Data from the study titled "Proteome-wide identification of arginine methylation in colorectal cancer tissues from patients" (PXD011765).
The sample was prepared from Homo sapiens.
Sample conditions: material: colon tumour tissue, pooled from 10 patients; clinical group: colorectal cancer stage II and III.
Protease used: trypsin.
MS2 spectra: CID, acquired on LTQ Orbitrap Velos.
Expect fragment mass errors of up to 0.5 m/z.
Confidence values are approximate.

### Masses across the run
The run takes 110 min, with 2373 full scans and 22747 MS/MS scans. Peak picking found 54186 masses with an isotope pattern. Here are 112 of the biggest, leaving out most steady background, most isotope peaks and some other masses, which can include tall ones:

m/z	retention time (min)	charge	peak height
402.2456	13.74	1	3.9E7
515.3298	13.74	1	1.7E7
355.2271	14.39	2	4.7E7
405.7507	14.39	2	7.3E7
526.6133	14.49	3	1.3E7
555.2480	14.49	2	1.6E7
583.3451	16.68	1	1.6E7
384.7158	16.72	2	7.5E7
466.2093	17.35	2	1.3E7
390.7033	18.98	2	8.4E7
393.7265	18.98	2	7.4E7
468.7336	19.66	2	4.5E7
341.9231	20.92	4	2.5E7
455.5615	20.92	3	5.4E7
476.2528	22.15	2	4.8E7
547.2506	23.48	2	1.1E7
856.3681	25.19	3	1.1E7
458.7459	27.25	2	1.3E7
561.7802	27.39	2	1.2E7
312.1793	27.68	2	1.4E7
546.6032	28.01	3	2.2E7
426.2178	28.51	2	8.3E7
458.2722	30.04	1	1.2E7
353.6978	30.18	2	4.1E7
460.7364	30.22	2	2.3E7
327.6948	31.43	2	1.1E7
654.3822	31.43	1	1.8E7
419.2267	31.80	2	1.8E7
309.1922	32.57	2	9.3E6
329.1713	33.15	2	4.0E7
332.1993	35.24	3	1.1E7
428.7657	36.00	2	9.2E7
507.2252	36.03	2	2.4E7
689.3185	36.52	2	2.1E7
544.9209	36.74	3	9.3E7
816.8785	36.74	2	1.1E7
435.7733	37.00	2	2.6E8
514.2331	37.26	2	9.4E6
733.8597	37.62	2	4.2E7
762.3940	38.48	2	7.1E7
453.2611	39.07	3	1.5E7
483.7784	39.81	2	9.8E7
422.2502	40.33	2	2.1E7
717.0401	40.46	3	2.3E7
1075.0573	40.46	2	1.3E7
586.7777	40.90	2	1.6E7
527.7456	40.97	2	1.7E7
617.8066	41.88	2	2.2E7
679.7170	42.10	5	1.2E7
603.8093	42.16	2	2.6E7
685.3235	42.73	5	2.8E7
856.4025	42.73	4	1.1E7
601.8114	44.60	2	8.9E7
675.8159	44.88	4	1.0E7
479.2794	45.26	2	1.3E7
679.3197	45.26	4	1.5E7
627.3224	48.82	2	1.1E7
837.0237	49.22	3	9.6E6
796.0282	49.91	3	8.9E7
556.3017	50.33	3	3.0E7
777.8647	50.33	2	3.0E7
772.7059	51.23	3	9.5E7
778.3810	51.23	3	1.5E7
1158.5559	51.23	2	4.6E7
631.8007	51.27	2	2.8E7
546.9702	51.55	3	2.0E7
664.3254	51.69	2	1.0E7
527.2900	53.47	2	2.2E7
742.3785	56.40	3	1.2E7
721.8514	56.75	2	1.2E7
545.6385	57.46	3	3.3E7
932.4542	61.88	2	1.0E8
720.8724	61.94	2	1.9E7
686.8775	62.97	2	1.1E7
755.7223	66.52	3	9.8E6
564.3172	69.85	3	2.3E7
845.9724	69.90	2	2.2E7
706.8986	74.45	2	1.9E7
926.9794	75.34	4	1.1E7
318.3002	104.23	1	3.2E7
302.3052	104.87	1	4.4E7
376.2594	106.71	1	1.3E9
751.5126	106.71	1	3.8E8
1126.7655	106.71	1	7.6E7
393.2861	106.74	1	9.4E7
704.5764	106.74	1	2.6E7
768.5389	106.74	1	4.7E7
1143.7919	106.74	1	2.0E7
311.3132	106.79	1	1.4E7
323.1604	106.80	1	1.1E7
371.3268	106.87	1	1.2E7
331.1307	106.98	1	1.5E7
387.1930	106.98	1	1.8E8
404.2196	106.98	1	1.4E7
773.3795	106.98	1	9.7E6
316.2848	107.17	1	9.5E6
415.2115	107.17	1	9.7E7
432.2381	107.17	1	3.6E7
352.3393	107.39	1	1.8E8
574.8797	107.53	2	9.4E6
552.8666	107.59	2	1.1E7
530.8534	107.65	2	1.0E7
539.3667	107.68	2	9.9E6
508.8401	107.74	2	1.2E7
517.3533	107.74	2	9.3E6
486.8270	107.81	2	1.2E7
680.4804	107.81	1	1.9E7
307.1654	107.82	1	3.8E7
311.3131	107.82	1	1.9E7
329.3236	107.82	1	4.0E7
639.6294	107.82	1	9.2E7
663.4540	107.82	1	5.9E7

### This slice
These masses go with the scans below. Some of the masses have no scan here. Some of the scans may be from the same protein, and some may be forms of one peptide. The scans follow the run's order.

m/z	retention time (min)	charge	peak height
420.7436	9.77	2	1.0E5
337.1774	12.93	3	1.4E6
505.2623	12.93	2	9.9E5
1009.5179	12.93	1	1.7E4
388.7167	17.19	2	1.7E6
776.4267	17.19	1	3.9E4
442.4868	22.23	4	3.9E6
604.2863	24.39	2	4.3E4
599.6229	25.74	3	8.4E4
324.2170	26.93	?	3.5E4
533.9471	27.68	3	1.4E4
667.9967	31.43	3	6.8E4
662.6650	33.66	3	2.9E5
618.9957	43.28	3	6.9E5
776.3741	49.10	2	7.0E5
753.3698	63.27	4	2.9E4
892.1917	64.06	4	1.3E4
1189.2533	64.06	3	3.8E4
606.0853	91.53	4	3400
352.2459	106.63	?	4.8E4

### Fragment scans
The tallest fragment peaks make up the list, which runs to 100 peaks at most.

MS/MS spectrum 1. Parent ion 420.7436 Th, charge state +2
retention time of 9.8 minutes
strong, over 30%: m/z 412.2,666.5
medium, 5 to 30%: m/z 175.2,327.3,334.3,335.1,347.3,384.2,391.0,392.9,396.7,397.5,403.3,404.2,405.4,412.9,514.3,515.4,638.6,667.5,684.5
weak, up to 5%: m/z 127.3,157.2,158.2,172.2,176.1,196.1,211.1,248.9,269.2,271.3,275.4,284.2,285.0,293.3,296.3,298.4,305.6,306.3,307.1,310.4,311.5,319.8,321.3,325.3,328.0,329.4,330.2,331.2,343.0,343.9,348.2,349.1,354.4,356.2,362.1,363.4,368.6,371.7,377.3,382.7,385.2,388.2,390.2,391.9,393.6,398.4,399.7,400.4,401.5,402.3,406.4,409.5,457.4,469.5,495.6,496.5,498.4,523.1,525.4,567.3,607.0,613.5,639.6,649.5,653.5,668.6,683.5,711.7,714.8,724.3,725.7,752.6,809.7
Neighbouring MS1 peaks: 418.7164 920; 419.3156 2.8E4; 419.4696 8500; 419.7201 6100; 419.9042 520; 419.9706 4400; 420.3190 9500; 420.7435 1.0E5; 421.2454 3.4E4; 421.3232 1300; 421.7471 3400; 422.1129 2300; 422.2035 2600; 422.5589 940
Shortlist:
- VGR[Methyl]GGGPAR, 95%
Protein: Protein Shroom1 (SHROOM1, Q2M3G4)
What each peak is: {"parent-H2O++": 412.2, "b8": 666.5, "y6": 514.3, "b4": 384.2, "y1": 175.2, "b8 isotope": 667.5, "y6 isotope": 515.4, "b3": 327.3, "y7": 684.5, "y5": 457.4, "b6": 498.4, "y4": 400.4, "y1-NH3": 158.2, "b4 isotope": 385.2}

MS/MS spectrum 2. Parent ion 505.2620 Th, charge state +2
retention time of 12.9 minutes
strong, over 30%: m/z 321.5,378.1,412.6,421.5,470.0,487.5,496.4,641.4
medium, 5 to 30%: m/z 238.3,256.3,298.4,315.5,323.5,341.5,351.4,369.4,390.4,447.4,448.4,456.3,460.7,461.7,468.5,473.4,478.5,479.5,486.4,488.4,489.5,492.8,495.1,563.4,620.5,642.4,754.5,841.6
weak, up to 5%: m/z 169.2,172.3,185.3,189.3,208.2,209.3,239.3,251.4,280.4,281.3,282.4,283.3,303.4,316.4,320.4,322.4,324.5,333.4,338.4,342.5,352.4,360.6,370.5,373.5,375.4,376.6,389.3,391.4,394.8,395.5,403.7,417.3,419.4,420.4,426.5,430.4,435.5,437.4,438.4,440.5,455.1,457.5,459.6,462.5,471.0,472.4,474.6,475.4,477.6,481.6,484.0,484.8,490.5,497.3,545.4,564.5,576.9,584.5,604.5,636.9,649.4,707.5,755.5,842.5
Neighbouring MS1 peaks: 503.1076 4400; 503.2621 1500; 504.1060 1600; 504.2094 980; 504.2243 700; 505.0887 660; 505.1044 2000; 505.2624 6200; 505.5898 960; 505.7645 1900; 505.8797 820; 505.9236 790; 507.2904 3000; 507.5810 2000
Shortlist:
- APSIHGGSGGR[Methyl], 99%
Protein: Keratin, type I cytoskeletal 19 (KRT19, P08727) (or a close relative)
What each peak is: {"parent-H2O++": 496.4, "y7": 641.4, "y10++": 470.0, "y9++": 421.5, "y7++": 321.5, "y8++": 378.1, "y7 isotope": 642.4, "y5": 447.4, "y9": 841.6, "a4": 341.5, "b4-H2O": 351.4, "y8": 754.5, "y6-H2O": 486.4, "b4": 369.4, "b3-H2O": 238.3, "b6": 563.4, "b7": 620.5, "b3": 256.3, "y5 isotope": 448.4, "y4": 390.4, "y9 isotope": 842.5, "y8 isotope": 755.5, "b2": 169.2, "y3": 303.4, "y1": 189.3, "y1-NH3": 172.3, "y4 isotope": 391.4, "b4-H2O isotope": 352.4, "b6 isotope": 564.5, "b4 isotope": 370.5}

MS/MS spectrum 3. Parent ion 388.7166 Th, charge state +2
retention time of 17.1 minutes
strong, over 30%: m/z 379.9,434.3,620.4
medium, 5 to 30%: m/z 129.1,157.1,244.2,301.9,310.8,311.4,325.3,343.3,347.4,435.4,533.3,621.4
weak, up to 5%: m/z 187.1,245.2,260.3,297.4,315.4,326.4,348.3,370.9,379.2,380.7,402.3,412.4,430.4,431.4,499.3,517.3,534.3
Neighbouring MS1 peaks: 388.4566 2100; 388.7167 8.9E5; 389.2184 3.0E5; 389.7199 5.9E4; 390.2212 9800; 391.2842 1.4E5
Shortlist:
- GVSVSSAR[Methyl], 99%
Protein: Keratin, type I cytoskeletal 19 (KRT19, P08727) (or a close relative)
What each peak is: {"parent-H2O++": 379.9, "y6": 620.4, "y4": 434.3, "b4-H2O": 325.3, "b4": 343.3, "y6++": 310.8, "y6 isotope": 621.4, "b2": 157.1, "y3": 347.4, "y5": 533.3, "a2": 129.1, "y4 isotope": 435.4, "y6-H2O++": 301.9, "b3": 244.2, "b5": 430.4, "y2": 260.3, "b5-H2O": 412.4, "y5 isotope": 534.3, "b6": 517.3, "b5 isotope": 431.4, "b6-H2O": 499.3}

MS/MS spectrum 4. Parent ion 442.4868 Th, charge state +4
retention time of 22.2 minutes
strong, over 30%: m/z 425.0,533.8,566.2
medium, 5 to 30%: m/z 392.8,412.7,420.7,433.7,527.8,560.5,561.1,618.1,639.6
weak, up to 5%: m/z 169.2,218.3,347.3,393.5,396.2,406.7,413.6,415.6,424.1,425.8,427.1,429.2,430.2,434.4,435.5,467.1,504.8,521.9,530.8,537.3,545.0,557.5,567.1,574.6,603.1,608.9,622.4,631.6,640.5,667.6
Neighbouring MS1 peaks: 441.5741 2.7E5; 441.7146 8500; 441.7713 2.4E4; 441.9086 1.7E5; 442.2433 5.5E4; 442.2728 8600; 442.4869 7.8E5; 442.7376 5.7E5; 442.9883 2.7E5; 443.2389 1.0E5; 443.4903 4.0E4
Shortlist:
- APSIHGGSGGR[Methyl]GVSVSSAR[Methyl], 75%
- something unlisted, 25%
Protein: Keratin, type I cytoskeletal 19 (KRT19, P08727) (or a close relative), if the peptide is right
What each peak is: {"y17+++": 533.8, "y18+++": 566.2, "y18-H2O+++ or y18-NH3+++": 560.5, "b14++": 618.1, "y4": 434.4, "y14++": 631.6, "b15++": 667.6, "b14-H2O++": 608.9, "b2": 169.2}

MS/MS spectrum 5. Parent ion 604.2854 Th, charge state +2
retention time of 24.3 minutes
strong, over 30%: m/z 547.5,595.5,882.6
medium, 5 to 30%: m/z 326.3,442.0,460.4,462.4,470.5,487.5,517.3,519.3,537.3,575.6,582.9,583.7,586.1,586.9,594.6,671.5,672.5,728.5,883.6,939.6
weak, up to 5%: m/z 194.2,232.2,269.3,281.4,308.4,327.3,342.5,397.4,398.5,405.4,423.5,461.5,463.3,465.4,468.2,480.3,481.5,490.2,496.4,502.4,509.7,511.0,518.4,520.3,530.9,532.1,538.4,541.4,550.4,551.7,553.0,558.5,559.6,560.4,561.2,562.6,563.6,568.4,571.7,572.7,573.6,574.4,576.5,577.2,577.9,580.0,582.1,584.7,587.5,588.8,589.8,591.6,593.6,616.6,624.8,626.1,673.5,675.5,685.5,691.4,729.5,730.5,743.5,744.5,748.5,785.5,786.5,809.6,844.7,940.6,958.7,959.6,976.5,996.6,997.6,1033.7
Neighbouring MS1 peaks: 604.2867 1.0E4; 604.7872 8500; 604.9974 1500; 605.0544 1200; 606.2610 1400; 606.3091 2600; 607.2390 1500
Shortlist:
- GGPGGPGGPGGPMGR, 99%
Protein: RNA-binding protein EWS (EWSR1, Q01844)
What each peak is: {"y13++": 547.5, "y10": 882.6, "parent-H2O++": 595.5, "y7": 671.5, "y10++": 442.0, "y10 isotope": 883.6, "b8-H2O": 519.3, "y11++": 470.5, "b5": 326.3, "y8": 728.5, "b8": 537.3, "b7-H2O": 462.4, "y11": 939.6, "y4": 460.4, "y5": 517.3, "y7 isotope": 672.5, "y9": 785.5, "b11-H2O": 730.5, "b7": 480.3, "y12": 996.6, "b13": 976.5, "y11 isotope": 940.6, "b8-H2O isotope": 520.3, "b6": 423.5, "y8 isotope": 729.5, "y2": 232.2, "y6": 574.4, "b11": 748.5, "y4 isotope": 461.5, "y5 isotope": 518.4, "y12 isotope": 997.6, "b4": 269.3, "b8 isotope": 538.4, "b10": 691.4, "y9 isotope": 786.5, "b7-H2O isotope": 463.3, "b7 isotope": 481.5}

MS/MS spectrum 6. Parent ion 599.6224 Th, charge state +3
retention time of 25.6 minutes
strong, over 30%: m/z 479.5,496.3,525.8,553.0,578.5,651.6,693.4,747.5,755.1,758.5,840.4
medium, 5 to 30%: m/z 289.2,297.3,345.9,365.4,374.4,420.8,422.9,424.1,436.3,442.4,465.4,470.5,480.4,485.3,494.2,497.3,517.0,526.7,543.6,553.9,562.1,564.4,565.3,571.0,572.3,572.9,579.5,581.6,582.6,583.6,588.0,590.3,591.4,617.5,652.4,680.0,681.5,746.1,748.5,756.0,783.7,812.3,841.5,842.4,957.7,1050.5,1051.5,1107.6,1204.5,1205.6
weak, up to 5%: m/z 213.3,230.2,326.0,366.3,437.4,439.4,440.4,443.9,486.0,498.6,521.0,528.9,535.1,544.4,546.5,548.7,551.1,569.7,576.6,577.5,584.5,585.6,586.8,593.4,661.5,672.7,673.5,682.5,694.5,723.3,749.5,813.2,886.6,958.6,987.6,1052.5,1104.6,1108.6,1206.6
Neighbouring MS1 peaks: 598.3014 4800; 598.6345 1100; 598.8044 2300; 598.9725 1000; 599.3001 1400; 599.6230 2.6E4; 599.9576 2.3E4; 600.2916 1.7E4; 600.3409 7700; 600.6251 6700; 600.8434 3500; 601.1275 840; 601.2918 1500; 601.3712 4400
Shortlist:
- R[Methyl]GGPGGPPGPLM[Oxidation]EQM[Oxidation]GGR, 99%
Protein: RNA-binding protein EWS (EWSR1, Q01844)
What each peak is: {"y9++": 525.8, "b12++": 553.0, "y12++": 651.6, "b11++": 479.5, "b6": 496.3, "b9": 747.5, "b15++": 755.1, "y6": 693.4, "y7": 840.4, "b14++": 681.5, "b9++": 374.4, "y5": 564.4, "b13++": 617.5, "b9 isotope": 748.5, "y7++": 420.8, "b10++": 422.9, "y9": 1050.5, "y4": 436.3, "y7 isotope": 841.5, "b8++": 345.9, "b6 isotope": 497.3, "b17++": 812.3, "b11-H2O++": 470.5, "b7++": 297.3, "y3": 289.2, "y10": 1107.6, "y9 isotope": 1051.5, "b16++": 783.7, "y13++": 680.0, "y11": 1204.5, "y11 isotope": 1205.6, "b11": 957.7, "y5 isotope": 565.3, "y6 isotope": 694.5, "b11 isotope": 958.6, "y4 isotope": 437.4, "y10 isotope": 1108.6, "b7": 593.4, "b12": 1104.6, "b5": 439.4}

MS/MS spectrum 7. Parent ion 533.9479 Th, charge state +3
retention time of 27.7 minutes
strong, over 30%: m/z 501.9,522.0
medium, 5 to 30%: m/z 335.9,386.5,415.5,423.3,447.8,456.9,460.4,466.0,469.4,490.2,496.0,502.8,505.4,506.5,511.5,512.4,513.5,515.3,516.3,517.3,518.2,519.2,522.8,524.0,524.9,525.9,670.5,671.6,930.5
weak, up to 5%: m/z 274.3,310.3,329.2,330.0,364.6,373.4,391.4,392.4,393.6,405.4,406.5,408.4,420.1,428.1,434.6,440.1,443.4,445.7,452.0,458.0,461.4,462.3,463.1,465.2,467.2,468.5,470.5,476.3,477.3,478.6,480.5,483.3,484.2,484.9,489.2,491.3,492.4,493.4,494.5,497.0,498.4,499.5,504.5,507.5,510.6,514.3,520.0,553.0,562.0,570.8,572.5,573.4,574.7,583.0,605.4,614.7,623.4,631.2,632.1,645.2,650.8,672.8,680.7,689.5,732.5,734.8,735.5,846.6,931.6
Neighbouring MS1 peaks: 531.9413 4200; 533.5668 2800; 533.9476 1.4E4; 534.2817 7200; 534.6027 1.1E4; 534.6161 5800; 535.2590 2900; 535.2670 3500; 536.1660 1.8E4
Shortlist:
- MGSR[Methyl]AGGPTTPLSPTR, 99%
Protein: Lamin-B1 (LMNB1, P20700)
What each peak is: {"b10-H2O++": 456.9, "y6++": 335.9, "y6": 670.5, "b10++": 466.0, "b10": 930.5, "y4": 460.4, "y6 isotope": 671.6, "b10 isotope": 931.6, "y3": 373.4, "y5": 573.4, "y4 isotope": 461.4}

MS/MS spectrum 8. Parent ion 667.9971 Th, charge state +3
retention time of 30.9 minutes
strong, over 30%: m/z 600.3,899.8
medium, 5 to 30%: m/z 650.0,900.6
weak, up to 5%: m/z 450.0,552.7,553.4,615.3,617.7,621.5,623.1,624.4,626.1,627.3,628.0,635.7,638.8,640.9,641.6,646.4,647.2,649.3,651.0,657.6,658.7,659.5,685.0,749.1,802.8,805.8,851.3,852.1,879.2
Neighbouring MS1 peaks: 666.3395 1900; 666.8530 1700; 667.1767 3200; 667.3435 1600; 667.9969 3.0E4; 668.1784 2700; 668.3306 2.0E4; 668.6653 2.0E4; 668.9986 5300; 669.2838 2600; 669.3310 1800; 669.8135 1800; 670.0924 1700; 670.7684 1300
Shortlist:
- GM[Oxidation]PPPLR[Methyl]GGPGGPGGPGGPM[Oxidation]GR, 55%
- something unlisted, 45%
Protein: RNA-binding protein EWS (EWSR1, Q01844), if the peptide is right
What each peak is: {"y20+++": 600.3, "y20++": 899.8, "y19++": 851.3, "b15++": 658.7}

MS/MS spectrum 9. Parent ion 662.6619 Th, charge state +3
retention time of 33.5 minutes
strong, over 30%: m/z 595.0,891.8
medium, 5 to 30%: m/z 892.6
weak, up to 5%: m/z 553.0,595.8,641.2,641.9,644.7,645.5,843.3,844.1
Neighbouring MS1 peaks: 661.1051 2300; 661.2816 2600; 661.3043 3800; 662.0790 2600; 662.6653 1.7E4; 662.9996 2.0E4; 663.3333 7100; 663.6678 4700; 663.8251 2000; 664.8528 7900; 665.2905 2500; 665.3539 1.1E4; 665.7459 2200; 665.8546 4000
Shortlist:
- GM[Oxidation]PPPLR[Methyl]GGPGGPGGPGGPMGR, 55%
- something unlisted, 45%
Protein: RNA-binding protein EWS (EWSR1, Q01844), if the peptide is right
What each peak is: {"y20+++": 595.0, "y20++": 891.8, "y19++": 843.3}

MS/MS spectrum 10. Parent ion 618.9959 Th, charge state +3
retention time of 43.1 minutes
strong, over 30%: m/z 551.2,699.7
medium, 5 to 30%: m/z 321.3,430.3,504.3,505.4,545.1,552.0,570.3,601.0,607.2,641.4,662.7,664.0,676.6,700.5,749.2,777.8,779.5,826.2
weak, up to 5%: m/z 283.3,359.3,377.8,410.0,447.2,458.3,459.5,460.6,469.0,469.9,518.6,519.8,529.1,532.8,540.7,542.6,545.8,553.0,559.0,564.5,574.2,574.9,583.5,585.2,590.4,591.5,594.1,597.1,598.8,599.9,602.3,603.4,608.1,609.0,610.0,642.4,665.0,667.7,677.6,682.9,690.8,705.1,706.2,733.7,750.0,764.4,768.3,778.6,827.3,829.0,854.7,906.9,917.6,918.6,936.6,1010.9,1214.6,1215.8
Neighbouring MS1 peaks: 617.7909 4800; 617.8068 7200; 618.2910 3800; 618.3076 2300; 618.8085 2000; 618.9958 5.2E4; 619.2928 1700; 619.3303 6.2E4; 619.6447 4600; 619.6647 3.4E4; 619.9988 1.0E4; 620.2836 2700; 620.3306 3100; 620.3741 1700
Compared with scan 2, the neutral mass is about 845.46 Da heavier. The peaks in common include scan 2's y5, y7, y7++ and y10++. Shifted by that mass: that scan's b4 to 1214.6 (b12 here).
Shortlist:
- FGPGVAFR[Methyl]APSIHGGSGGR[Methyl], 80%
- something unlisted, 20%
Protein: Keratin, type I cytoskeletal 19 (KRT19, P08727) (or a close relative), if the peptide is right
What each peak is: {"b11++ or y17+++": 551.2, "y14++": 699.7, "y18+++": 570.3, "y6": 504.3, "b13++": 676.6, "y13++": 664.0, "y16++": 777.8, "y7++": 321.3, "y15++": 749.2, "y17++": 826.2, "y7": 641.4, "y10++": 469.9, "b5": 458.3, "b14++": 705.1, "y18++": 854.7, "y5": 447.2, "y7 isotope": 642.4, "b9": 917.6, "b12": 1214.6, "y12++": 590.4, "b12 isotope": 1215.8, "b5 isotope": 459.5, "b9 isotope": 918.6}

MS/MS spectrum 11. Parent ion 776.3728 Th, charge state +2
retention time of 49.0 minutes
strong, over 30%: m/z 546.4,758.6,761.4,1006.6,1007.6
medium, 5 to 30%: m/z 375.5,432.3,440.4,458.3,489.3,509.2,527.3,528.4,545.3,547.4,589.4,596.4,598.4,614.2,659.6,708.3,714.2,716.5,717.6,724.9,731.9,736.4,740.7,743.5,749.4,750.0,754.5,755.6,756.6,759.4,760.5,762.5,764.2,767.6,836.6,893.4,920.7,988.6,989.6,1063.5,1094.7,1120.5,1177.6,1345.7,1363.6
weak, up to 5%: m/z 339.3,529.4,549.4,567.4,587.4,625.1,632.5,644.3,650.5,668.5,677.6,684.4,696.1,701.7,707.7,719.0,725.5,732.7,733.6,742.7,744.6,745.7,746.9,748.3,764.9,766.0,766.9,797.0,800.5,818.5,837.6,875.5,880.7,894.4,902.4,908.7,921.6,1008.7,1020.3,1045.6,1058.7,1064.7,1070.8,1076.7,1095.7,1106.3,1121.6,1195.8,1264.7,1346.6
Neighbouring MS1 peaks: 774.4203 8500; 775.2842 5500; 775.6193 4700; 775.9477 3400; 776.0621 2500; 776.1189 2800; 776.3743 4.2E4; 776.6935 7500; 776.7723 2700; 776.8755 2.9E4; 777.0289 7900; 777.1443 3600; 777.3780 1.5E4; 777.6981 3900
Shortlist:
- [Gln->pyro-Glu]-QSSATSSFGGLGGGSVR[Methyl], 99%
Protein: Keratin, type I cytoskeletal 19 (KRT19, P08727) (or a close relative)
What each peak is: {"y6": 546.4, "b11": 1006.6, "b8-H2O": 761.4, "y11": 1007.6, "y5": 489.3, "y10": 920.7, "y8": 716.5, "y9-NH3": 756.6, "y9-H2O": 755.6, "y12": 1094.7, "b5": 458.3, "b16-H2O": 1345.7, "b6-H2O": 527.3, "b10": 893.4, "b12": 1063.5, "b7-H2O": 614.2, "b5-H2O": 440.4, "y13++": 598.4, "b14": 1177.6, "y7": 659.6, "y4": 432.3, "y3": 375.5, "b11-H2O": 988.6, "b9": 836.6, "b13": 1120.5, "y8 isotope": 717.6, "b6": 545.3, "y6 isotope": 547.4, "y12 isotope": 1095.7, "b7": 632.5, "y10 isotope": 921.6, "y11 isotope": 1008.7, "b10-H2O": 875.5, "b10 isotope": 894.4, "b12-H2O": 1045.6, "b15": 1264.7, "y12-H2O": 1076.7, "y13": 1195.8, "b13 isotope": 1121.6, "b4-H2O": 339.3, "b9 isotope": 837.6, "b12 isotope": 1064.7}

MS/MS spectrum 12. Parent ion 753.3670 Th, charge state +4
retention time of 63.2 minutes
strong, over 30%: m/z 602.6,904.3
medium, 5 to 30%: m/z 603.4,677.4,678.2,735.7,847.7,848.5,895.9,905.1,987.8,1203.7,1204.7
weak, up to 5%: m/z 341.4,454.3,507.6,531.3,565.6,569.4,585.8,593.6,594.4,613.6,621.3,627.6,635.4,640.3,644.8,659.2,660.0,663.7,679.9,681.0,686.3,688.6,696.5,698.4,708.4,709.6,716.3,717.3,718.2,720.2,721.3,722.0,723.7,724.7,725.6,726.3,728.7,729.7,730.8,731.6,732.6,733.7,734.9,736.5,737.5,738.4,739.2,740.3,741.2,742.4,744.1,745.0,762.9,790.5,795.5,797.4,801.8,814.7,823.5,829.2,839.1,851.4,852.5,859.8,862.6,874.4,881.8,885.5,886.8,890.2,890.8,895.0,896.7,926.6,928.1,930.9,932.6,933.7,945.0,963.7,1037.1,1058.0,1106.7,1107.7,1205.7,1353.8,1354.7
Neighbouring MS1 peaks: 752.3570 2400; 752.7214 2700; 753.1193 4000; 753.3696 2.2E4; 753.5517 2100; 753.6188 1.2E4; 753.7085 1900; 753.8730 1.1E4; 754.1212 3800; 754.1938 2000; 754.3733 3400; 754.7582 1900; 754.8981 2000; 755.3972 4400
Shortlist:
- SHC[Carbamidomethyl]IAEVEKDAIPEN[Deamidated]LPPLTADFAEDK, 45%
- SHC[Carbamidomethyl]IAEVEKDAIPENLPPLTADFAEDK at M+1, 25%
- something unlisted, 30%
Protein: Albumin (ALB, P02769, Bos taurus), a common contaminant, if the peptide is right
What each peak is (top candidate): {"y11++": 602.6, "b16++": 904.3, "b15++": 847.7, "y11": 1203.7, "b12++": 677.4, "y11 isotope": 1204.7, "b14++": 790.5, "y10": 1106.7, "b12": 1353.8, "b12 isotope": 1354.7}

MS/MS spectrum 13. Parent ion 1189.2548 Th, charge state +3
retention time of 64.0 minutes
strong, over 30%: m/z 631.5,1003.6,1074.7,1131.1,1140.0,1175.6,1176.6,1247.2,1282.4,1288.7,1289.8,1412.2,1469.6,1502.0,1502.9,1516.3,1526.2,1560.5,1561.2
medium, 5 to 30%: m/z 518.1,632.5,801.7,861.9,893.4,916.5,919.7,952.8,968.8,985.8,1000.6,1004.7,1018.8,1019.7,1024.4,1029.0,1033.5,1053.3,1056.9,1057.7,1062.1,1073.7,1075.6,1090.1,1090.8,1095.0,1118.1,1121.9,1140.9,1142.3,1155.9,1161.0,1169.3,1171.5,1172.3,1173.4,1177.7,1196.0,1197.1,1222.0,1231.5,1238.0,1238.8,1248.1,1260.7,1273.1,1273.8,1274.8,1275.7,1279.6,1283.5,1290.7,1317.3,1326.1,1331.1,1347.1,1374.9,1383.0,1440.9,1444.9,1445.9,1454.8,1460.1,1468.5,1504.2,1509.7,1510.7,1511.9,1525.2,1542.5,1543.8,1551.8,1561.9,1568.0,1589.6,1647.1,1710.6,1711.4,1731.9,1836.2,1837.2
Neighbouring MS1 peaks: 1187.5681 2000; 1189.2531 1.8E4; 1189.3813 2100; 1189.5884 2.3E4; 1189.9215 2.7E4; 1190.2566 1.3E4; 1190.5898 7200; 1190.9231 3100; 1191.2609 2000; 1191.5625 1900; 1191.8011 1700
Shortlist:
- GVSVSSAR[Methyl]FVSSSSSGAYGGGYGGVLTASDGLLAGNEK, 99%
Protein: Keratin, type I cytoskeletal 19 (KRT19, P08727) (or a close relative)
What each peak is: {"y12": 1175.6, "y13": 1288.7, "b25++": 1140.0, "y11": 1074.7, "y10": 1003.6, "b28++": 1282.4, "y13 isotope": 1289.8, "y16 isotope": 1502.9, "y6": 631.5, "y12 isotope": 1176.6, "y16": 1502.0, "b34++": 1560.5, "b33++ or y32++": 1525.2, "y15": 1444.9, "b32++": 1468.5, "b24++": 1090.1, "b17": 1568.0, "y8": 801.7, "y11 isotope": 1075.6, "y9": 916.5, "b29++": 1326.1, "b11-H2O": 1073.7, "b37++": 1710.6, "y6 isotope": 632.5, "y29++": 1331.1, "y15 isotope": 1445.9}

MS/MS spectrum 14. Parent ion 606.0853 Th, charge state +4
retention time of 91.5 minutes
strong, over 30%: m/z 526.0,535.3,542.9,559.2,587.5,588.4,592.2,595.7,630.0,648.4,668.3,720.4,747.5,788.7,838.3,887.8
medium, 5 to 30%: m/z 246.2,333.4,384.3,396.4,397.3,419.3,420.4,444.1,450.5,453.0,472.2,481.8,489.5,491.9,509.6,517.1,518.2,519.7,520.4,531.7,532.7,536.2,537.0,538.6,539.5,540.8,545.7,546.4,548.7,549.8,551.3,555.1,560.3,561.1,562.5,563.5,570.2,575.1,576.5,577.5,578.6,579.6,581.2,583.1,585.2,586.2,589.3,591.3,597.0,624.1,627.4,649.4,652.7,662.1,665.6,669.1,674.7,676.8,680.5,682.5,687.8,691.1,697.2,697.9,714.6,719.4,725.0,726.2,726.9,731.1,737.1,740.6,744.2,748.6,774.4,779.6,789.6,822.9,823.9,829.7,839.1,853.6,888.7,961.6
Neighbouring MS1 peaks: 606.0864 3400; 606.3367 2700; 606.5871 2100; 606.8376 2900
Shortlist:
- GHGR[Methyl]GGGLTGLLVGTLDVVLDSSAR, 99%
Protein: TBC1 domain family member 9B (TBC1D9B, Q66K14)
What each peak is: {"b17++": 788.7, "b19+++": 592.2, "b18+++": 559.2, "y11++": 588.4, "b18++": 838.3, "b13++": 595.7, "y5": 535.3, "b21+++": 668.3, "b19++": 887.8, "y6": 648.4, "b20+++": 630.0, "y7": 747.5, "y4": 420.4, "b14++": 624.1, "y3": 333.4, "b11++": 489.5, "b15++": 674.7, "y6 isotope": 649.4, "b16++": 731.1, "y9": 961.6, "y2": 246.2, "y7 isotope": 748.6}

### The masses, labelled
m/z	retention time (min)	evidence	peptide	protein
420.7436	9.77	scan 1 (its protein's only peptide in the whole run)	VGR[Methyl]GGGPAR	SHROOM1 (rests on one peptide)
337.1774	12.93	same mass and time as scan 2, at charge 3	APSIHGGSGGR[Methyl]	KRT19 (or a close relative)
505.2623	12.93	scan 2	APSIHGGSGGR[Methyl]	KRT19 (or a close relative)
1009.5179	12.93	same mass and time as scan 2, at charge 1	APSIHGGSGGR[Methyl]	KRT19 (or a close relative)
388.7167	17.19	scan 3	GVSVSSAR[Methyl]	KRT19 (or a close relative)
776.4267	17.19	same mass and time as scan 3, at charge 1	GVSVSSAR[Methyl]	KRT19 (or a close relative)
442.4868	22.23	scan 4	APSIHGGSGGR[Methyl]GVSVSSAR[Methyl] (uncertain)	KRT19 (or a close relative), if the peptide is right
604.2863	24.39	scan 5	GGPGGPGGPGGPMGR	EWSR1
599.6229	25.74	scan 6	R[Methyl]GGPGGPPGPLM[Oxidation]EQM[Oxidation]GGR	EWSR1
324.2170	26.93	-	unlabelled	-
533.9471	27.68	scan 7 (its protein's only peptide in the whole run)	MGSR[Methyl]AGGPTTPLSPTR	LMNB1 (rests on one peptide)
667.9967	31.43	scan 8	GM[Oxidation]PPPLR[Methyl]GGPGGPGGPGGPM[Oxidation]GR (uncertain)	EWSR1, if the peptide is right
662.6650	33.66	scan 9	GM[Oxidation]PPPLR[Methyl]GGPGGPGGPGGPMGR (uncertain)	EWSR1, if the peptide is right
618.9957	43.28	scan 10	FGPGVAFR[Methyl]APSIHGGSGGR[Methyl] (uncertain)	KRT19 (or a close relative), if the peptide is right
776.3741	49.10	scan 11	[Gln->pyro-Glu]-QSSATSSFGGLGGGSVR[Methyl]	KRT19 (or a close relative)
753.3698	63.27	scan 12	SHC[Carbamidomethyl]IAEVEKDAIPEN[Deamidated]LPPLTADFAEDK (only a guess)	ALB of Bos taurus, a contaminant, if the peptide is right
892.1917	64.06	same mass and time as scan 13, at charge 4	GVSVSSAR[Methyl]FVSSSSSGAYGGGYGGVLTASDGLLAGNEK	KRT19 (or a close relative)
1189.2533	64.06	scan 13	GVSVSSAR[Methyl]FVSSSSSGAYGGGYGGVLTASDGLLAGNEK	KRT19 (or a close relative)
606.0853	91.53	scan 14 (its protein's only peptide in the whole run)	GHGR[Methyl]GGGLTGLLVGTLDVVLDSSAR	TBC1D9B (rests on one peptide)
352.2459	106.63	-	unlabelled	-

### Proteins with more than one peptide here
- Scans 2, 3, 11 and 13: 4 peptides of Keratin, type I cytoskeletal 19 (KRT19, P08727). These scans cover residues 8-24 and 33-81 of its 400 residues. Scans 4 and 10 may belong here too.
- Scans 5 and 6: 2 peptides of RNA-binding protein EWS (EWSR1, Q01844). These scans cover residues 472-486 and 615-632 of its 656 residues. Scans 8 and 9 may belong here too.